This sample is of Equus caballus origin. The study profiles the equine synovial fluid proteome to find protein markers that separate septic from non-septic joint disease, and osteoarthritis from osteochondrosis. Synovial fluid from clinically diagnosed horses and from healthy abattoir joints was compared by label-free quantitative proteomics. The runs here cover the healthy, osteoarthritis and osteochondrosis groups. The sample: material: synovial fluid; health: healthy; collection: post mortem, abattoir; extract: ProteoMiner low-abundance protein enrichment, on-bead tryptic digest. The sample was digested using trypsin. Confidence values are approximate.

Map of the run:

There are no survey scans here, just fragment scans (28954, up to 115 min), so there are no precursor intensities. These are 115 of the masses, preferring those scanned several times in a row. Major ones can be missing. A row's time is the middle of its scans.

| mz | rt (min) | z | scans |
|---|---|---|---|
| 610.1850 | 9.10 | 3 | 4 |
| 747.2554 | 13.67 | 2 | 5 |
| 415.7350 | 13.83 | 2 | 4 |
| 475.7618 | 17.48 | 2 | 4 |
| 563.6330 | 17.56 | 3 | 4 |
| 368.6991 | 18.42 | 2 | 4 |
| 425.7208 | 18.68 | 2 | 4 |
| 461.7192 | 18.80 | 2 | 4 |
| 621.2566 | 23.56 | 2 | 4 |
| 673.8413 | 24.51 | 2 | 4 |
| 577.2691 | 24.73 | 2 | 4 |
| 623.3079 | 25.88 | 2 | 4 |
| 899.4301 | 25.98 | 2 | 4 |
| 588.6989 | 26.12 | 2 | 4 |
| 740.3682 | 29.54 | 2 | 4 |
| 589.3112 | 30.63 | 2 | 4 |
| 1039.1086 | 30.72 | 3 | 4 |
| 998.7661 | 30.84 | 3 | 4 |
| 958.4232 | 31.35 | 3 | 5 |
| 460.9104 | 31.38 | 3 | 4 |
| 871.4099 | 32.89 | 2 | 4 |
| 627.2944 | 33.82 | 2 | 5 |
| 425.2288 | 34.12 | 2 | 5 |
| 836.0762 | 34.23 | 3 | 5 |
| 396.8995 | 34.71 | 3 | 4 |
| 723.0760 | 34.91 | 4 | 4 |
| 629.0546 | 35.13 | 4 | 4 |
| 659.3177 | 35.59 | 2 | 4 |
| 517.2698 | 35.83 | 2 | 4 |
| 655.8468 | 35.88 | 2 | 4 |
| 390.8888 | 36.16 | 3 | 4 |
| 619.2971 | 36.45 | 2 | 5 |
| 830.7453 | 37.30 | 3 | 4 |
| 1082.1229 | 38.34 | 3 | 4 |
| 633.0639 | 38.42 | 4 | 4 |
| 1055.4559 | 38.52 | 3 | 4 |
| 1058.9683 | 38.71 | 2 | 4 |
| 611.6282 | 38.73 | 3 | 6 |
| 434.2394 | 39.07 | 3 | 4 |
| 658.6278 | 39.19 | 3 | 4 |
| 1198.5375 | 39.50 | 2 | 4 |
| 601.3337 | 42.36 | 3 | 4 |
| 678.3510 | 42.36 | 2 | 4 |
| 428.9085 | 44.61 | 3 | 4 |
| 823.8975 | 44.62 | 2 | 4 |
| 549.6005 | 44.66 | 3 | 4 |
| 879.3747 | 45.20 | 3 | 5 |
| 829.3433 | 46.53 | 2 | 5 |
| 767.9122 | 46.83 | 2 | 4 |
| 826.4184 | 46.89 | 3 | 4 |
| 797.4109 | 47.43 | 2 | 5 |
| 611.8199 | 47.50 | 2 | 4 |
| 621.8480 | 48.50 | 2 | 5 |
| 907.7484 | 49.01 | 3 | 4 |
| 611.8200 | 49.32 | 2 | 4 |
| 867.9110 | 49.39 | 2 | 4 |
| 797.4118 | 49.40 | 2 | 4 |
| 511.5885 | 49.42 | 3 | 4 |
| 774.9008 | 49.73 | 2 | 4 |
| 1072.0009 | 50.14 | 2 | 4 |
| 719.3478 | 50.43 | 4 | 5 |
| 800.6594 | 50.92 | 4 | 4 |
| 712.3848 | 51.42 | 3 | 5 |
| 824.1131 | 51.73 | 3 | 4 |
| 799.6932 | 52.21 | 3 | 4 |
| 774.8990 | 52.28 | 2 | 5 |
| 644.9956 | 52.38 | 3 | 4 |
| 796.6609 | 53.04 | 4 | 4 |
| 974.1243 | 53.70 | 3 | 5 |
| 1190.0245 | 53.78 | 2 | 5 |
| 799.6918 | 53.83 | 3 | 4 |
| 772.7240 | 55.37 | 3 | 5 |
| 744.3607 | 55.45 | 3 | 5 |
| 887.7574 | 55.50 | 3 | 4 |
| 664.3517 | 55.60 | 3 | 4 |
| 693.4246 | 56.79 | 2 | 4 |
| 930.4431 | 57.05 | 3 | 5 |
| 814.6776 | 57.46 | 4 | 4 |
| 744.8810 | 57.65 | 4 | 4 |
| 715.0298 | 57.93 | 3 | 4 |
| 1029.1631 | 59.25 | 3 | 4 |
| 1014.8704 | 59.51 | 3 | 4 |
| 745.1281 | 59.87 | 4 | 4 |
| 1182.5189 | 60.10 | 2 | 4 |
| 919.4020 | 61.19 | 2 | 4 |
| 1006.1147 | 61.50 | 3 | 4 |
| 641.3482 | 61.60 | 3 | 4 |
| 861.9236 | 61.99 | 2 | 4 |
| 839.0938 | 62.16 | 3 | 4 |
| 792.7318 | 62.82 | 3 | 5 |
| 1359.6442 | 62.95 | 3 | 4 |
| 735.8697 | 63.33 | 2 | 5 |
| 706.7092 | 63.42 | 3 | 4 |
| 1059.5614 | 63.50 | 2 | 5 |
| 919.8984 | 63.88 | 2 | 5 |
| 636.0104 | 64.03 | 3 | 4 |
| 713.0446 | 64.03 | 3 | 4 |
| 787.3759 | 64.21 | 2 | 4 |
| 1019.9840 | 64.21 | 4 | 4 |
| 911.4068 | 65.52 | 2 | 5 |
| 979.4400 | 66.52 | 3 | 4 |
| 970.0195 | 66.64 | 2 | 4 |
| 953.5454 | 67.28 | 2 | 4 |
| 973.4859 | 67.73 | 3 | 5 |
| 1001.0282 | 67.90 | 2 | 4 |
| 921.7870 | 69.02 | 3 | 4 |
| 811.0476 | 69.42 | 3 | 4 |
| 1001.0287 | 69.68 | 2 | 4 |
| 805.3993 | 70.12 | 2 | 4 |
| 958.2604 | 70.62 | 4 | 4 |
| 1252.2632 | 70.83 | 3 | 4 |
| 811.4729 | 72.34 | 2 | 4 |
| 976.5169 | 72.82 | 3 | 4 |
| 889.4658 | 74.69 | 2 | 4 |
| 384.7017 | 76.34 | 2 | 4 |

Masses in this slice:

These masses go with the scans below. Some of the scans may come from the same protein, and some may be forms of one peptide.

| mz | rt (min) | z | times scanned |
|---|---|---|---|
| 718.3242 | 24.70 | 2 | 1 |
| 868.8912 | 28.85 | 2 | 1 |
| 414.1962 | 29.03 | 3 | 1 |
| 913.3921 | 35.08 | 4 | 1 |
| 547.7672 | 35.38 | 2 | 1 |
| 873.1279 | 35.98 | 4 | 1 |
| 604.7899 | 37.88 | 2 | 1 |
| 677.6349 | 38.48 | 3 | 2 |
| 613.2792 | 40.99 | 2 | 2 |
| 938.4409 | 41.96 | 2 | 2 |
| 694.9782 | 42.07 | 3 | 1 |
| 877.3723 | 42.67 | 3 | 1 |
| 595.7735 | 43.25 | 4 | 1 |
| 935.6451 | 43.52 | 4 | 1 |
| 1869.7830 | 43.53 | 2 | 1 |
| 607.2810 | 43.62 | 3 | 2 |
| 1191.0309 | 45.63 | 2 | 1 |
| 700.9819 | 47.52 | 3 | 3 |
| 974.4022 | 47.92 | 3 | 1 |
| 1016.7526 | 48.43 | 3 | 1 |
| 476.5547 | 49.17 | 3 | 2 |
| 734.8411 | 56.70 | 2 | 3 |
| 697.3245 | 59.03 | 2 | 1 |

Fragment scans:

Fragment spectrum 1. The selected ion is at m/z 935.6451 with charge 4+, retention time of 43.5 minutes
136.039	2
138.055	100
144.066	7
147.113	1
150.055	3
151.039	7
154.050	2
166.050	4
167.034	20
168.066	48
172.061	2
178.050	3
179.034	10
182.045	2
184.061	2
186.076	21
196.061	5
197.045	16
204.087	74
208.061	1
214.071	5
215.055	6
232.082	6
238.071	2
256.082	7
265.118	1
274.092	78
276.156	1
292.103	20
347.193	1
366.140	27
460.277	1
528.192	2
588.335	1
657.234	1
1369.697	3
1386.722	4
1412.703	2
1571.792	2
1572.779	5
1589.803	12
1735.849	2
Fragment ions:
147.113  y1
276.156  y2
347.193  y3
460.277  y4
588.335  y5
138.055  ox HexNAc fragment
144.066  ox HexNAc fragment
168.066  ox HexNAc-2H2O
186.076  ox HexNAc-H2O
204.087  ox HexNAc
274.092  ox NeuAc-H2O
292.103  ox NeuAc
366.140  ox HexHexNAc
528.192  ox Hex2HexNAc
657.234  ox HexHexNAcNeuAc
1386.722  Y0
1589.803  Y1
1735.849  Y1+Fuc
Interpretation: QELN[Glycan:HexNAc4Hex5Fuc1NeuAc2]NSLQLAEK with an M+2 precursor
Estimated confidence: 90%

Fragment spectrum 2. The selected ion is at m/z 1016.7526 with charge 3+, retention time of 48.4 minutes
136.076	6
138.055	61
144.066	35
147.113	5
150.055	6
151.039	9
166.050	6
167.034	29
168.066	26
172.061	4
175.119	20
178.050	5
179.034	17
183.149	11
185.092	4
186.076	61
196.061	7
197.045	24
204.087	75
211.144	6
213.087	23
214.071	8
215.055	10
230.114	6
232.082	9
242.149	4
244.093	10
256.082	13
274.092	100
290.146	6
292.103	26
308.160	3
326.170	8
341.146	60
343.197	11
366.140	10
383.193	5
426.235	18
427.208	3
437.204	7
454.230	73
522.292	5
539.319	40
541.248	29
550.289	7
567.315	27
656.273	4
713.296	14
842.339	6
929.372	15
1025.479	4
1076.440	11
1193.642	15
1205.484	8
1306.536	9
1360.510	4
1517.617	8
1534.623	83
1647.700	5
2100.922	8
Fragment ions:
175.119  y1
290.146  y2
427.208  y3
541.248  y4
656.273  y5
713.296  y6
842.339  y7
929.372  y8
1076.440  y9
1205.484  y10
1306.536  y11
1534.623  y13
1647.700  y14
211.144  b2
326.170  b3
454.230  b4
567.315  b5
308.160  b3-H2O
437.204  b4-NH3
550.289  b5-NH3
183.149  a2
426.235  a4
539.319  a5
138.055  ox HexNAc fragment
144.066  ox HexNAc fragment
168.066  ox HexNAc-2H2O
186.076  ox HexNAc-H2O
204.087  ox HexNAc
274.092  ox NeuAc-H2O
292.103  ox NeuAc
366.140  ox HexHexNAc
2100.922  Y0
185.092  internal PD-CO
213.087  internal PD
242.149  internal QL
244.093  internal DQ
341.146  internal PDQ
Interpretation: LPDQLPMTEFSEGDNHDR plus O-linked sugar of composition HexNAc1Hex1NeuAc2 (+947.323 Da), site not determined
Estimated confidence: 90%

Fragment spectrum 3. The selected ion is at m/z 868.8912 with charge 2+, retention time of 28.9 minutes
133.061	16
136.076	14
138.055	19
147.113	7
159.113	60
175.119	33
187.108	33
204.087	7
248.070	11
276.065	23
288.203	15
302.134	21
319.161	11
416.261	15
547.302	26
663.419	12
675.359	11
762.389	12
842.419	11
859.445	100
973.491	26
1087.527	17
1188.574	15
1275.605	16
Fragment ions:
175.119  y1
288.203  y2
416.261  y3
547.302  y4
675.359  y5
762.389  y6
859.445  y7
973.491  y8
1087.527  y9
1188.574  y10
1275.605  y11
187.108  b2
302.134  b3
842.419  y7-NH3
159.113  a2
248.070  internal C[Carbamidomethyl]S
276.065  internal DC[Carbamidomethyl]
Interpretation: SVDC[Carbamidomethyl]STNNPSQMQLR
Estimated confidence: 99%

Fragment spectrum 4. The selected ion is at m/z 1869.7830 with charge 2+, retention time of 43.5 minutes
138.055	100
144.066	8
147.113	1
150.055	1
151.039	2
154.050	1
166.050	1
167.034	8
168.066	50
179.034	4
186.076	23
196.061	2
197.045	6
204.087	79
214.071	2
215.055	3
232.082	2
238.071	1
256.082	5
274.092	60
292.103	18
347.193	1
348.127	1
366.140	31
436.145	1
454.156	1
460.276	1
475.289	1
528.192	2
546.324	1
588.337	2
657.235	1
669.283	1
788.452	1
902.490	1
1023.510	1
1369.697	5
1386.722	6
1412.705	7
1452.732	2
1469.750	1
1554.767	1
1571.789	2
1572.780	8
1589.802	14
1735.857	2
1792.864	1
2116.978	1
Fragment ions:
147.113  y1
347.193  y3
460.276  y4
588.337  y5
788.452  y7
902.490  y8
669.283  b6-NH3
1023.510  b9-NH3
138.055  ox HexNAc fragment
144.066  ox HexNAc fragment
168.066  ox HexNAc-2H2O
186.076  ox HexNAc-H2O
204.087  ox HexNAc
274.092  ox NeuAc-H2O
292.103  ox NeuAc
366.140  ox HexHexNAc
528.192  ox Hex2HexNAc
657.235  ox HexHexNAcNeuAc
1386.722  Y0
1589.802  Y1
1735.857  Y1+Fuc
2116.978  Y4
Interpretation: QELN[Glycan:HexNAc4Hex5Fuc1NeuAc2]NSLQLAEK with an M+1 precursor
Estimated confidence: 90%

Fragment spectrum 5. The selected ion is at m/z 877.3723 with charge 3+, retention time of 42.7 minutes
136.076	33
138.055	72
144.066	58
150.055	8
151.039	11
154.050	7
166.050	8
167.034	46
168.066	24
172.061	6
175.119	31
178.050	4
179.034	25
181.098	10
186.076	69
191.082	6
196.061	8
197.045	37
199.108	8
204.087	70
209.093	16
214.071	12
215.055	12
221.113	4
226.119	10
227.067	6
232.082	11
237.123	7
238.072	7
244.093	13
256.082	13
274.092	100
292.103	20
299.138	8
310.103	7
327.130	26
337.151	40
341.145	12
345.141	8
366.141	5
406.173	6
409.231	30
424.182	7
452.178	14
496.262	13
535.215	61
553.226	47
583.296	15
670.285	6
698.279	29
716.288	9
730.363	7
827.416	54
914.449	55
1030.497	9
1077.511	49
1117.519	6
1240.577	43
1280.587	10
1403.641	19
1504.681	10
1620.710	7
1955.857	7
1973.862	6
Fragment ions:
175.119  y1
409.231  y3
496.262  y4
583.296  y5
730.363  y6
827.416  y7
914.449  y8
1077.511  y9
1240.577  y10
1403.641  y11
1504.681  y12
209.093  b2-H2O
337.151  b3-H2O
452.178  b4-H2O
553.226  b5-H2O
716.288  b6-H2O
199.108  a2
138.055  ox HexNAc fragment
144.066  ox HexNAc fragment
168.066  ox HexNAc-2H2O
186.076  ox HexNAc-H2O
204.087  ox HexNAc
274.092  ox NeuAc-H2O
292.103  ox NeuAc
366.141  ox HexHexNAc
1973.862  Y0
226.119  internal PQ
244.093  internal QD
327.130  internal QDT-H2O
341.145  internal PQD
345.141  internal QDT
136.076  immonium Y
Interpretation: EPQDTYYYSPFSSPHR + O-linked sugar of composition HexNAc1Hex1NeuAc1 (+656.228 Da) (site open)
Estimated confidence: 90%

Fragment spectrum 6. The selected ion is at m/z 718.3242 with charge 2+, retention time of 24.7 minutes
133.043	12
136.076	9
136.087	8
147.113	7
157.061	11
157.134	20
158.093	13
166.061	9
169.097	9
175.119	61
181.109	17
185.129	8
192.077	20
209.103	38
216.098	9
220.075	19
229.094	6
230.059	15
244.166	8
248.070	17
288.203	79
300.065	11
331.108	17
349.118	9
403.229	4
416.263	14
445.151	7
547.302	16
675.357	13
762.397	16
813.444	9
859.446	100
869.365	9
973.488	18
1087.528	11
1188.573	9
Relative to scan 3, this peptide measures about 301.13 Da lighter. Recurring here: scan 3's y3, y4, y5, y6, y7, y8, y9 and y10.
Fragment ions:
175.119  y1
288.203  y2
416.263  y3
547.302  y4
675.357  y5
762.397  y6
859.446  y7
973.488  y8
1087.528  y9
1188.573  y10
248.070  b2
349.118  b3
158.093  y1-NH3
230.059  b2-H2O
331.108  b3-H2O
445.151  b4-H2O
133.043  a1
220.075  a2
216.098  internal TN
229.094  internal NN
Interpretation: C[Carbamidomethyl]STNNPSQMQLR
Estimated confidence: 99%

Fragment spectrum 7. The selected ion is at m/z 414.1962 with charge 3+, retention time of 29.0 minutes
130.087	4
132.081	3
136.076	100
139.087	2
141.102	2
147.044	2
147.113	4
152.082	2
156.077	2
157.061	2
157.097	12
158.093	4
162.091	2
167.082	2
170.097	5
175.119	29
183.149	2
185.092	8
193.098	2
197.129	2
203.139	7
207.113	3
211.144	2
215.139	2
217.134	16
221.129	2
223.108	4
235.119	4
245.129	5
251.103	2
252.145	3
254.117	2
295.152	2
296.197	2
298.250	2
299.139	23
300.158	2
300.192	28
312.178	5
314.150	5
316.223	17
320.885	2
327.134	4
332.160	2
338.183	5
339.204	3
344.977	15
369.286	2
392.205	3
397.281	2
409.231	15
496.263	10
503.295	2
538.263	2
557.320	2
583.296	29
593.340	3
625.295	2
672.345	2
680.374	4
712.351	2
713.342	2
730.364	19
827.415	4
Fragment ions:
175.119  y1
312.178  y2
409.231  y3
496.263  y4
583.296  y5
730.364  y6
827.415  y7
327.134  b2
158.093  y1-NH3
295.152  y2-NH3
392.205  y3-NH3
712.351  y6-H2O
713.342  y6-NH3
299.139  a2
157.097  internal SP-CO
167.082  internal SP-H2O
185.092  internal SP
217.134  internal PF-CO
223.108  internal YS-CO
235.119  internal PH
245.129  internal PF
251.103  internal YS
314.150  internal SPF-H2O
332.160  internal SPF
136.076  immonium Y
Interpretation: YYSPFSSPHR
Estimated confidence: 99%

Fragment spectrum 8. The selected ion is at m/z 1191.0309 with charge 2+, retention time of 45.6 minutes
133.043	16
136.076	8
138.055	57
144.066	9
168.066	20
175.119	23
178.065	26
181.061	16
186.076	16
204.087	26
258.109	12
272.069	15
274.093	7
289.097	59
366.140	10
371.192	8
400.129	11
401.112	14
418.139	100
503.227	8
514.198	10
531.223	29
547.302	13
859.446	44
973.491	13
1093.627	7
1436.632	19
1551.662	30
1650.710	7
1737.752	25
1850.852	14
Compared with scan 3, this peptide measures about 644.28 Da heavier. Recurring here: scan 3's y1, y4, y7 and y8.
Fragment ions:
175.119  y1
547.302  y4
859.446  y7
973.491  y8
1436.632  y12
1551.662  y13
1650.710  y14
1737.752  y15
1850.852  y16
289.097  b2
418.139  b3
531.223  b4
272.069  b2-NH3
400.129  b3-H2O
401.112  b3-NH3
514.198  b4-NH3
133.043  a1
503.227  a4
258.109  internal QE
371.192  internal QEI
Interpretation: C[Carbamidomethyl]QEILSVDC[Carbamidomethyl]STN[Deamidated]NPSQMQLR
Estimated confidence: 90%

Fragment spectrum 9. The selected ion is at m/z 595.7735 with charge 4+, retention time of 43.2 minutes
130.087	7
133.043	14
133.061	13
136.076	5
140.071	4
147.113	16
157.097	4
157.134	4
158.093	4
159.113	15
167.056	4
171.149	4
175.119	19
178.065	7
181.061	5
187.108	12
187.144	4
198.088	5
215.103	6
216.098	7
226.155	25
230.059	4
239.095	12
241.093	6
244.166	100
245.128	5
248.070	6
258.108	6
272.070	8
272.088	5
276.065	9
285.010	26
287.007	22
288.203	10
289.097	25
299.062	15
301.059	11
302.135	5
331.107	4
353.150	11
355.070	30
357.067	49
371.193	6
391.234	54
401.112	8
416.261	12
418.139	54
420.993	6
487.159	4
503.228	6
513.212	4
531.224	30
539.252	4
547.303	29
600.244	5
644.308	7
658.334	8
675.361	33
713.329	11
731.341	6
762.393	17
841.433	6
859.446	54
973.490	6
Relative to scan 8, the neutral mass is about 0.98 Da lighter. The peaks in common include that scan's b2, b3, b4, y1, y4, y7 and y8.
Fragment ions:
175.119  y1
288.203  y2
416.261  y3
547.303  y4
675.361  y5
762.393  y6
859.446  y7
973.490  y8
289.097  b2
418.139  b3
531.224  b4
644.308  b5
731.341  b6
158.093  y1-NH3
658.334  y5-NH3
841.433  y7-H2O
272.070  b2-NH3
401.112  b3-NH3
513.212  b4-H2O
713.329  b6-H2O
133.043  a1
503.228  a4
302.135  internal SVD
371.193  internal QEI
Interpretation: C[Carbamidomethyl]QEILSVDC[Carbamidomethyl]STNNPSQMQLR
Estimated confidence: 99%

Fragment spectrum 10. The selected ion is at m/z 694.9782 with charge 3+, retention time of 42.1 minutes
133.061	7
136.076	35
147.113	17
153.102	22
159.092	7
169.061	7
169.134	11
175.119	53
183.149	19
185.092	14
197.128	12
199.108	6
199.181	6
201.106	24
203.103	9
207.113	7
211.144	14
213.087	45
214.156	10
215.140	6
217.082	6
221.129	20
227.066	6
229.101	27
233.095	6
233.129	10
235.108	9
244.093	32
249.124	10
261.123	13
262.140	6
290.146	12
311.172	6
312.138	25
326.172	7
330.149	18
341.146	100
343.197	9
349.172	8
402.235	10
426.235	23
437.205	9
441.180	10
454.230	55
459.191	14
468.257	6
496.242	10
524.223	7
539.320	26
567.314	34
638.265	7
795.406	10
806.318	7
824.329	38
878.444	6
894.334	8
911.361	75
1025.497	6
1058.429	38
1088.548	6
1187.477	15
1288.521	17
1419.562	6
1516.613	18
Fragment ions:
175.119  y1
290.146  y2
638.265  y5
824.329  y7
911.361  y8
1058.429  y9
1187.477  y10
1288.521  y11
1419.562  y12
1516.613  y13
211.144  b2
326.172  b3
454.230  b4
567.314  b5
795.406  b7
1025.497  b9
524.223  y4-NH3
806.318  y7-H2O
894.334  y8-NH3
437.205  b4-NH3
878.444  b8-H2O
183.149  a2
426.235  a4
539.320  a5
185.092  internal PD-CO
201.106  internal PM-CO
207.113  internal FS-CO
213.087  internal PD
217.082  internal SE
229.101  internal PM
233.095  internal MT
235.108  internal FS
244.093  internal DQ
312.138  internal PMT-H2O
330.149  internal PMT
341.146  internal PDQ
459.191  internal PMTE
Interpretation: LPDQLPMTEFSEGD[Dehydrated]NHDR
Estimated confidence: 85%

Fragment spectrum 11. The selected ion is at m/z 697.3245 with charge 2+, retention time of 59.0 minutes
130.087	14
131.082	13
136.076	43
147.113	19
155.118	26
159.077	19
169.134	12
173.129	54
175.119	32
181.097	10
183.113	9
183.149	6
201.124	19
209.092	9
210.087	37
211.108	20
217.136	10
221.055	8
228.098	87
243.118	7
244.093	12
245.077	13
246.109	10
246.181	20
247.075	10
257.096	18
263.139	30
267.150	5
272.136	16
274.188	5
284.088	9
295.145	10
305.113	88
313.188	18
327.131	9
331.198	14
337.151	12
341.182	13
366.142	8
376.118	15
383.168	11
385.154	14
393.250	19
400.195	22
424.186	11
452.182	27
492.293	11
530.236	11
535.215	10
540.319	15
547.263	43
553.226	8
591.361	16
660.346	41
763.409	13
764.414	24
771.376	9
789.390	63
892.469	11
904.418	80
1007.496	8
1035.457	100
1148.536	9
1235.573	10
Fragment ions:
175.119  y1
272.136  y2
400.195  y3
547.263  y4
660.346  y5
789.390  y6
904.418  y7
1035.457  y8
1148.536  y9
1235.573  y10
159.077  b2
246.109  b3
383.168  y3-NH3
530.236  y4-NH3
771.376  y6-H2O
228.098  b3-H2O
341.182  b4-H2O
131.082  a2
173.129  internal SI-CO
183.113  internal SI-H2O
201.124  internal SI
245.077  internal DE
247.075  internal MD
376.118  internal MDE
Interpretation: ASSIMDELFQD[Dehydrated]R
Estimated confidence: 90%

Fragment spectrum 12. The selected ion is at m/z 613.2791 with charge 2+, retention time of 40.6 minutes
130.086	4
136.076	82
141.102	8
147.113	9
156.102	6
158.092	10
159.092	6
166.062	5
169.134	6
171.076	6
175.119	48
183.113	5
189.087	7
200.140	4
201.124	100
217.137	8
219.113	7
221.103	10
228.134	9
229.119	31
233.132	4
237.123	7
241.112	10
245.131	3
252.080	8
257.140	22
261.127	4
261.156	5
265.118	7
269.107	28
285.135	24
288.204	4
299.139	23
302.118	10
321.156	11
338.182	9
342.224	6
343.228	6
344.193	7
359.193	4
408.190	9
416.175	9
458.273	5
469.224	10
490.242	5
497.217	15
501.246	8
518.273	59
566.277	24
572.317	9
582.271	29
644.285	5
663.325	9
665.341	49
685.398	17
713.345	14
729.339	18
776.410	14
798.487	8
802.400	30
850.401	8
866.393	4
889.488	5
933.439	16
Fragment ions:
175.119  y1
338.182  y2
469.224  y3
582.271  y4
729.339  y5
866.393  y6
229.119  b2
497.217  b4
644.285  b5
158.092  y1-NH3
321.156  y2-NH3
201.124  a2
416.175  internal MHF
136.076  immonium Y
Interpretation: N[Deamidated]IMHFP[Oxidation]MYR
Estimated confidence: 75%
Alternative assignments: N[Deamidated]IMHFPM[Oxidation]YR, probability 20%

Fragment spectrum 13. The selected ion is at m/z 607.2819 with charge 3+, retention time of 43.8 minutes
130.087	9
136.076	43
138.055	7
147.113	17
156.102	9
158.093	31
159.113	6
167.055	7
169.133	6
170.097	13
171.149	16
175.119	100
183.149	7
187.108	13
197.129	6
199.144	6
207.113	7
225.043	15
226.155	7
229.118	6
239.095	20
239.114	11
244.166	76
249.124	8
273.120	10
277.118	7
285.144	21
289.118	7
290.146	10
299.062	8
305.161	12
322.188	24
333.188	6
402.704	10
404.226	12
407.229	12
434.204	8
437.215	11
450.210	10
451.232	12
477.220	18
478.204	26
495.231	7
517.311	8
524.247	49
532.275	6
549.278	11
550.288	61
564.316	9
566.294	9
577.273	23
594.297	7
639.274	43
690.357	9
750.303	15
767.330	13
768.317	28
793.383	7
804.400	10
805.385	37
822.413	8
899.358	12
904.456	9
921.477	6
Fragment ions:
175.119  y1
290.146  y2
437.215  y3
524.247  y4
639.274  y5
768.317  y6
899.358  y7
495.231  b4
594.297  b5
822.413  b7
921.477  b8
158.093  y1-NH3
273.120  y2-NH3
750.303  y6-H2O
239.114  b2-H2O
477.220  b4-H2O
478.204  b4-NH3
577.273  b5-NH3
690.357  b6-NH3
804.400  b7-H2O
805.385  b7-NH3
402.704  b7-H2O(2+)
904.456  b8-NH3
229.118  internal LD
Interpretation: QQTHVLDVMQ[Deamidated]DSFDR
Estimated confidence: 95%

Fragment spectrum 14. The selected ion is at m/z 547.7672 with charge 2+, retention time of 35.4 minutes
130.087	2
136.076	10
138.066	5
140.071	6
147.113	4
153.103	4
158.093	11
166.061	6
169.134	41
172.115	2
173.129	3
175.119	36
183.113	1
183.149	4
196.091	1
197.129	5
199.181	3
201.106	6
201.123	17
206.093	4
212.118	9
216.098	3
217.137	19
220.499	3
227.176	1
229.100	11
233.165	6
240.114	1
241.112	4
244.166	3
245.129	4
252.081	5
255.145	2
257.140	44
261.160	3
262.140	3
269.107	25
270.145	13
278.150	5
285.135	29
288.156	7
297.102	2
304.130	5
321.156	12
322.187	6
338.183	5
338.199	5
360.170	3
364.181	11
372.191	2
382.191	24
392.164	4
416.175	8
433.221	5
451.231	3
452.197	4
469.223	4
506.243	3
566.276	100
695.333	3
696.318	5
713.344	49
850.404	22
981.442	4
Fragment ions:
175.119  y1
338.183  y2
469.223  y3
566.276  y4
713.344  y5
850.404  y6
981.442  y7
245.129  b2
382.191  b3
158.093  y1-NH3
321.156  y2-NH3
452.197  y3-NH3
696.318  y5-NH3
364.181  b3-H2O
217.137  a2
201.106  internal PM-CO
229.100  internal PM
241.112  internal MH-CO
257.140  internal HF-CO
269.107  internal MH
285.135  internal HF
392.164  internal PMY
416.175  internal MHF
136.076  immonium Y
Interpretation: IMHFPMYR
Estimated confidence: 99%

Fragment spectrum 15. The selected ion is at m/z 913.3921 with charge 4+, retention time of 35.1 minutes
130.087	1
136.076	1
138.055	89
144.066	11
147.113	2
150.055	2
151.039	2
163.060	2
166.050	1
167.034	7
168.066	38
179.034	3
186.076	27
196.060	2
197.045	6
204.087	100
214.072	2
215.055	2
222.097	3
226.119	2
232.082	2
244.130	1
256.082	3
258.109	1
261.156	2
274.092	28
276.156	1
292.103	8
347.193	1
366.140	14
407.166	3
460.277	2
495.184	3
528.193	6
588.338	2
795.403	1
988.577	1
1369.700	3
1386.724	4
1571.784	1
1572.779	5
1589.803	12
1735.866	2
Fragment ions:
147.113  y1
276.156  y2
347.193  y3
460.277  y4
588.338  y5
258.109  b2
130.087  y1-NH3
138.055  ox HexNAc fragment
144.066  ox HexNAc fragment
168.066  ox HexNAc-2H2O
186.076  ox HexNAc-H2O
204.087  ox HexNAc
274.092  ox NeuAc-H2O
292.103  ox NeuAc
366.140  ox HexHexNAc
528.193  ox Hex2HexNAc
795.403  Y1(2+)
1386.724  Y0
1589.803  Y1
1735.866  Y1+Fuc
Interpretation: QELN[Glycan:HexNAc5Hex5Fuc1NeuAc1]NSLQLAEK with an M+1 precursor
Estimated confidence: 90%

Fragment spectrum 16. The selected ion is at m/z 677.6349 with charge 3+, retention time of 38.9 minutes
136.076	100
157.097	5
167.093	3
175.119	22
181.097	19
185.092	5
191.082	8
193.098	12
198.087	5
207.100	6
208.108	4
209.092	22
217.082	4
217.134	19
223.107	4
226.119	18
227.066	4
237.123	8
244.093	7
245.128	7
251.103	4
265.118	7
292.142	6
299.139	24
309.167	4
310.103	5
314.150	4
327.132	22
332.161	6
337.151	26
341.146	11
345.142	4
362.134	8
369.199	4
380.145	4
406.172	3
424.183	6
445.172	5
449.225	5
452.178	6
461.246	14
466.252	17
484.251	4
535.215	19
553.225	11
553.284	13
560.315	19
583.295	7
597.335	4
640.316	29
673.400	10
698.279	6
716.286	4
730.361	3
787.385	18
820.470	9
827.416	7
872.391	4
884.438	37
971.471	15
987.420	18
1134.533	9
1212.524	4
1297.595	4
Fragment ions:
175.119  y1
369.199  y2
466.252  y3
553.284  y4
640.316  y5
787.385  y6
884.438  y7
971.471  y8
1134.533  y9
1297.595  y10
449.225  y3-NH3
209.092  b2-H2O
337.151  b3-H2O
452.178  b4-H2O
553.225  b5-H2O
716.286  b6-H2O
157.097  internal SP-CO
185.092  internal SP
217.082  internal DT
217.134  internal PF-CO
223.107  internal YS-CO
226.119  internal PQ
237.123  internal TY-CO
244.093  internal QD
245.128  internal PF
251.103  internal YS
265.118  internal TY
292.142  internal PH[Carbamidomethyl]
299.139  internal YY-CO
314.150  internal SPF-H2O
327.132  internal YY
332.161  internal SPF
341.146  internal PQD
345.142  internal QDT
362.134  internal DTY-H2O
380.145  internal DTY
136.076  immonium Y
Interpretation: EPQDTYYYSPFSSPH[Carbamidomethyl]R
Estimated confidence: 90%

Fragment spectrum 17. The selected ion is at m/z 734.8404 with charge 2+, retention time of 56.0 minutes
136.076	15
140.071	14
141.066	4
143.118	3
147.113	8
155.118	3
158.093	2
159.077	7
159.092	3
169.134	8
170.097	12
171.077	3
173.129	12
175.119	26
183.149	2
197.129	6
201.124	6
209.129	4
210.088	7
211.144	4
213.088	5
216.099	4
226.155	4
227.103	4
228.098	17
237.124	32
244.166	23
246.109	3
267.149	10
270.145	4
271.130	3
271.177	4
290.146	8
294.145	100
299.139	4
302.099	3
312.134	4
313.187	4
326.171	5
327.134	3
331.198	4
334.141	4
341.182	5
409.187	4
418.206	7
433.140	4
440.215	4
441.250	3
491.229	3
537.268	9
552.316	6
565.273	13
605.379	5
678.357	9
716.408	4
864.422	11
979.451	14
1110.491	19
Against scan 11, the neutral mass is about 75.03 Da heavier. Shared peaks include that scan's b2, b3 and y1. Moved by the same mass: scan 11's y6 to 864.422, y7 to 979.451, y8 to 1110.491.
Fragment ions:
175.119  y1
290.146  y2
418.206  y3
565.273  y4
678.357  y5
864.422  y6
979.451  y7
1110.491  y8
159.077  b2
246.109  b3
158.093  y1-NH3
141.066  b2-H2O
228.098  b3-H2O
341.182  b4-H2O
433.140  internal MDE[Carbamidomethyl]
Interpretation: ASSIMDE[Carbamidomethyl]LFQDR
Estimated confidence: 75%

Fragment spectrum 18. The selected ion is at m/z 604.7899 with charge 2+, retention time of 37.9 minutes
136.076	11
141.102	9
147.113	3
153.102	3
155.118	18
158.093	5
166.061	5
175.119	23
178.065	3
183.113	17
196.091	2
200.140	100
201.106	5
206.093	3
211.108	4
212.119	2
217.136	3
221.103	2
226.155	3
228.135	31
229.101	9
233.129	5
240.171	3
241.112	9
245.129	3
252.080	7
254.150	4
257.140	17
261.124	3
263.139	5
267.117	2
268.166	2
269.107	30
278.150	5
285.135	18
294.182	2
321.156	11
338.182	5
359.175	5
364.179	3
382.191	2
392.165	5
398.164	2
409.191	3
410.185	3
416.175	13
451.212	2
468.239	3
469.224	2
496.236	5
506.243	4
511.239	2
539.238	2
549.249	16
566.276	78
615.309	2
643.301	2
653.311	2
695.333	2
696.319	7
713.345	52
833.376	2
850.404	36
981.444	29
Against scan 14, this peptide measures about 114.05 Da heavier. Shared peaks include that scan's y1, y2, y3, y4, y5, y6 and y7. Moved by the same mass: that scan's b2 to 359.175 (b3 here), b3 to 496.236 (b4 here).
Fragment ions:
175.119  y1
338.182  y2
469.224  y3
566.276  y4
713.345  y5
850.404  y6
981.444  y7
228.135  b2
359.175  b3
496.236  b4
643.301  b5
158.093  y1-NH3
321.156  y2-NH3
451.212  y3-H2O
549.249  y4-NH3
696.319  y5-NH3
833.376  y6-NH3
211.108  b2-NH3
200.140  a2
468.239  a4
615.309  a5
201.106  internal PM-CO
217.136  internal FP-CO
229.101  internal PM
241.112  internal MH-CO
245.129  internal FP
257.140  internal HF-CO
269.107  internal MH
285.135  internal HF
382.191  internal IMH
392.165  internal PMY
416.175  internal MHF
136.076  immonium Y
Interpretation: NIMHFPMYR
Estimated confidence: 99%

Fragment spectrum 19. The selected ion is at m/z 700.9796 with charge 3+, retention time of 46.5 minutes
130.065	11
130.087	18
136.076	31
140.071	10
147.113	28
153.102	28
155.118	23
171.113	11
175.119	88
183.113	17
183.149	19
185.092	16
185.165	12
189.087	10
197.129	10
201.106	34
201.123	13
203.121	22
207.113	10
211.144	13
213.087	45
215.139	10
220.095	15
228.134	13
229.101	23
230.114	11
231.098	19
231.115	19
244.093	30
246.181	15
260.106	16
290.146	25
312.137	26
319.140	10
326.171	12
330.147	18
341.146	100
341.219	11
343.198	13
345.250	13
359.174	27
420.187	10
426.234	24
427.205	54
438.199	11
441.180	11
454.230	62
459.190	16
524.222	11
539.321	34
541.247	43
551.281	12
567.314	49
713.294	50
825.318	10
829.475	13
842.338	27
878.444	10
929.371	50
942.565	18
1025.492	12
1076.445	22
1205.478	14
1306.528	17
Compared with scan 10, the neutral mass is about 18.00 Da heavier. Recurring here: that scan's b2, b3, b4, b5, b9, y1 and y2. Moved by the same mass: that scan's y7 to 842.338, y8 to 929.371, y9 to 1076.445, y10 to 1205.478, y11 to 1306.528.
Fragment ions:
175.119  y1
290.146  y2
427.205  y3
541.247  y4
713.294  y6
842.338  y7
929.371  y8
1076.445  y9
1205.478  y10
1306.528  y11
211.144  b2
326.171  b3
454.230  b4
567.314  b5
1025.492  b9
524.222  y4-NH3
825.318  y7-NH3
878.444  b8-H2O
183.149  a2
426.234  a4
539.321  a5
312.137  internal PMT-H2O
330.147  internal PMT
341.146  internal PDQ
459.190  internal PMTE
551.281  internal PDQLP
Interpretation: LPDQLPMTEFSEGDNHDR
Estimated confidence: 99%

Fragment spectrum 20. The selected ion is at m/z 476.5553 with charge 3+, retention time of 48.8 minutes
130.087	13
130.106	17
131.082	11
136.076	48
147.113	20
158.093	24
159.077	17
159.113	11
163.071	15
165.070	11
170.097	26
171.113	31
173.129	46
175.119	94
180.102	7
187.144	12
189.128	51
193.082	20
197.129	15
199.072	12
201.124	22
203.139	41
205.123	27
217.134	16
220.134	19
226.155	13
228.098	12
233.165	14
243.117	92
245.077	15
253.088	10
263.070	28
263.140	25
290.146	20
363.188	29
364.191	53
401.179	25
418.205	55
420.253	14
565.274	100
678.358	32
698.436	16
Fragment ions:
175.119  y1
290.146  y2
418.205  y3
565.274  y4
678.358  y5
159.077  b2
158.093  y1-NH3
401.179  y3-NH3
228.098  b3-H2O
131.082  a2
Interpretation: ASSIM[Oxidation]DELFQDR
Estimated confidence: 99%

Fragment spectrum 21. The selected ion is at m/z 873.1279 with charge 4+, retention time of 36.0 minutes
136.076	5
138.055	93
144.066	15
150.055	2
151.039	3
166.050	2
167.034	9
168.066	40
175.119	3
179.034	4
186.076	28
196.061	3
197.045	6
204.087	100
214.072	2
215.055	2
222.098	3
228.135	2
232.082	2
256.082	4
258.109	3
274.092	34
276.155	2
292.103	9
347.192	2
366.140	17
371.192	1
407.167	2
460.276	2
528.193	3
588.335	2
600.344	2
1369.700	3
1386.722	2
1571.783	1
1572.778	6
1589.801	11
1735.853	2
Fragment ions:
276.155  y2
347.192  y3
460.276  y4
588.335  y5
258.109  b2
371.192  b3
138.055  ox HexNAc fragment
144.066  ox HexNAc fragment
168.066  ox HexNAc-2H2O
186.076  ox HexNAc-H2O
204.087  ox HexNAc
274.092  ox NeuAc-H2O
292.103  ox NeuAc
366.140  ox HexHexNAc
528.193  ox Hex2HexNAc
1386.722  Y0
1589.801  Y1
1735.853  Y1+Fuc
228.135  internal LN
Interpretation: QELN[Glycan:HexNAc5Hex4Fuc1NeuAc1]NSLQLAEK with an M+2 precursor
Estimated confidence: 90%

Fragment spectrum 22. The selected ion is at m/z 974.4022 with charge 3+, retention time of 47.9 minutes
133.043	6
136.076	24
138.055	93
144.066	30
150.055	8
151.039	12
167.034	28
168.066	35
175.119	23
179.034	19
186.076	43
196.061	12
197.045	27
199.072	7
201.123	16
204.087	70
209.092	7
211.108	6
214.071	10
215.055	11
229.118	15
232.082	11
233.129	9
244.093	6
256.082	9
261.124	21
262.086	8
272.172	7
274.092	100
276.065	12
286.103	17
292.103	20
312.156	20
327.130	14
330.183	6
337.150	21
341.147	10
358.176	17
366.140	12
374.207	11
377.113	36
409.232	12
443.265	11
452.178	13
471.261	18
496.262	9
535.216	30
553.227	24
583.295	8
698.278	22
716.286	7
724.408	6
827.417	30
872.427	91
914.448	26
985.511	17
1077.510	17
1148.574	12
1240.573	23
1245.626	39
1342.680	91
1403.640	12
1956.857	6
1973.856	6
Fragment ions:
175.119  y1
409.232  y3
496.262  y4
583.295  y5
827.417  y7
914.448  y8
1077.510  y9
1240.573  y10
1403.640  y11
209.092  b2-H2O
337.150  b3-H2O
452.178  b4-H2O
553.227  b5-H2O
716.286  b6-H2O
138.055  ox HexNAc fragment
144.066  ox HexNAc fragment
168.066  ox HexNAc-2H2O
186.076  ox HexNAc-H2O
204.087  ox HexNAc
274.092  ox NeuAc-H2O
292.103  ox NeuAc
366.140  ox HexHexNAc
1973.856  Y0
244.093  internal QD
341.147  internal PQD
136.076  immonium Y
Interpretation: EPQDTYYYSPFSSPHR plus O-linked sugar of composition HexNAc1Hex1NeuAc2 (+947.323 Da), site not determined
Estimated confidence: 90%

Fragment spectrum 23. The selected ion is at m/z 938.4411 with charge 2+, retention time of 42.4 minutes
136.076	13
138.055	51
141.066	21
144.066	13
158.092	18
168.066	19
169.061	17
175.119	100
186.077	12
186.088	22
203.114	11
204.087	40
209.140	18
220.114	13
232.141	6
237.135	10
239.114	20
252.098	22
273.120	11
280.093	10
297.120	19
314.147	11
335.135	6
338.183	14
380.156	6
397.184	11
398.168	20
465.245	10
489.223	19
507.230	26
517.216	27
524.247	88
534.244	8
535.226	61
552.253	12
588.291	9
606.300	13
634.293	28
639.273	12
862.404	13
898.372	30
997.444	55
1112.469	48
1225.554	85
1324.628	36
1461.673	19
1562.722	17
Fragment ions: none
Interpretation: no confident match

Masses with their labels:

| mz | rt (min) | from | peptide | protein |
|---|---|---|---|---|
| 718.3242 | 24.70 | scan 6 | C[Carbamidomethyl]STNNPSQMQLR | CLU |
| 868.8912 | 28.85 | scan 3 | SVDC[Carbamidomethyl]STNNPSQMQLR | CLU |
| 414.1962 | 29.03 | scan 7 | YYSPFSSPHR | CLU |
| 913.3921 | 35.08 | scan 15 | QELN[Glycan:HexNAc5Hex5Fuc1NeuAc1]NSLQLAEK with an M+1 precursor | CLU |
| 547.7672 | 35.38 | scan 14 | IMHFPMYR | CLU |
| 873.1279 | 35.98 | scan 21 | QELN[Glycan:HexNAc5Hex4Fuc1NeuAc1]NSLQLAEK with an M+2 precursor | CLU |
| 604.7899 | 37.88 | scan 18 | NIMHFPMYR | CLU |
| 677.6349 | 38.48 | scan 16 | EPQDTYYYSPFSSPH[Carbamidomethyl]R | CLU |
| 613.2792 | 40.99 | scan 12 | N[Deamidated]IMHFP[Oxidation]MYR (site uncertain) | CLU |
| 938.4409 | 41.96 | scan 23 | no label | - |
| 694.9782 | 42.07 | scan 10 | LPDQLPMTEFSEGD[Dehydrated]NHDR | CLU |
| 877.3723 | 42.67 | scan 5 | EPQDTYYYSPFSSPHR, carrying O-linked sugar of composition HexNAc1Hex1NeuAc1 (+656.228 Da) at an undetermined site | CLU |
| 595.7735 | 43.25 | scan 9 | C[Carbamidomethyl]QEILSVDC[Carbamidomethyl]STNNPSQMQLR | CLU |
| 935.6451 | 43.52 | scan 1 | QELN[Glycan:HexNAc4Hex5Fuc1NeuAc2]NSLQLAEK with an M+2 precursor | CLU |
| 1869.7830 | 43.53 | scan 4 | QELN[Glycan:HexNAc4Hex5Fuc1NeuAc2]NSLQLAEK with an M+1 precursor | CLU |
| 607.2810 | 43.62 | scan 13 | QQTHVLDVMQ[Deamidated]DSFDR | CLU |
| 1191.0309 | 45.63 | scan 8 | C[Carbamidomethyl]QEILSVDC[Carbamidomethyl]STN[Deamidated]NPSQMQLR | CLU |
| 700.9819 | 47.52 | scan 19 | LPDQLPMTEFSEGDNHDR | CLU |
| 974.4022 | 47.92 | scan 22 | EPQDTYYYSPFSSPHR, carrying O-linked sugar of composition HexNAc1Hex1NeuAc2 (+947.323 Da) at an undetermined site | CLU |
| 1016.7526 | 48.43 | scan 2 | LPDQLPMTEFSEGDNHDR with O-linked sugar of composition HexNAc1Hex1NeuAc2 (+947.323 Da); the site is not settled | CLU |
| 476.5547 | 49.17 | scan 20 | ASSIM[Oxidation]DELFQDR | CLU |
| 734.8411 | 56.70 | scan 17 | ASSIMDE[Carbamidomethyl]LFQDR (uncertain) | CLU, if the peptide is right |
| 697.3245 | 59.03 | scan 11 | ASSIMDELFQD[Dehydrated]R | CLU |

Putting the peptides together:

- Scans 1, 2, 3, 4, 5, 6, 7, 8, 9, 10, 11, 12, 13, 14, 15, 16, 18, 19, 20, 21 and 22: 11 peptides of Clusterin (CLU, Q29482). These scans cover residues 167-193, 198-213, 228-236, 265-282 and 305-336 of its 449 residues. Scan 17 may belong here too.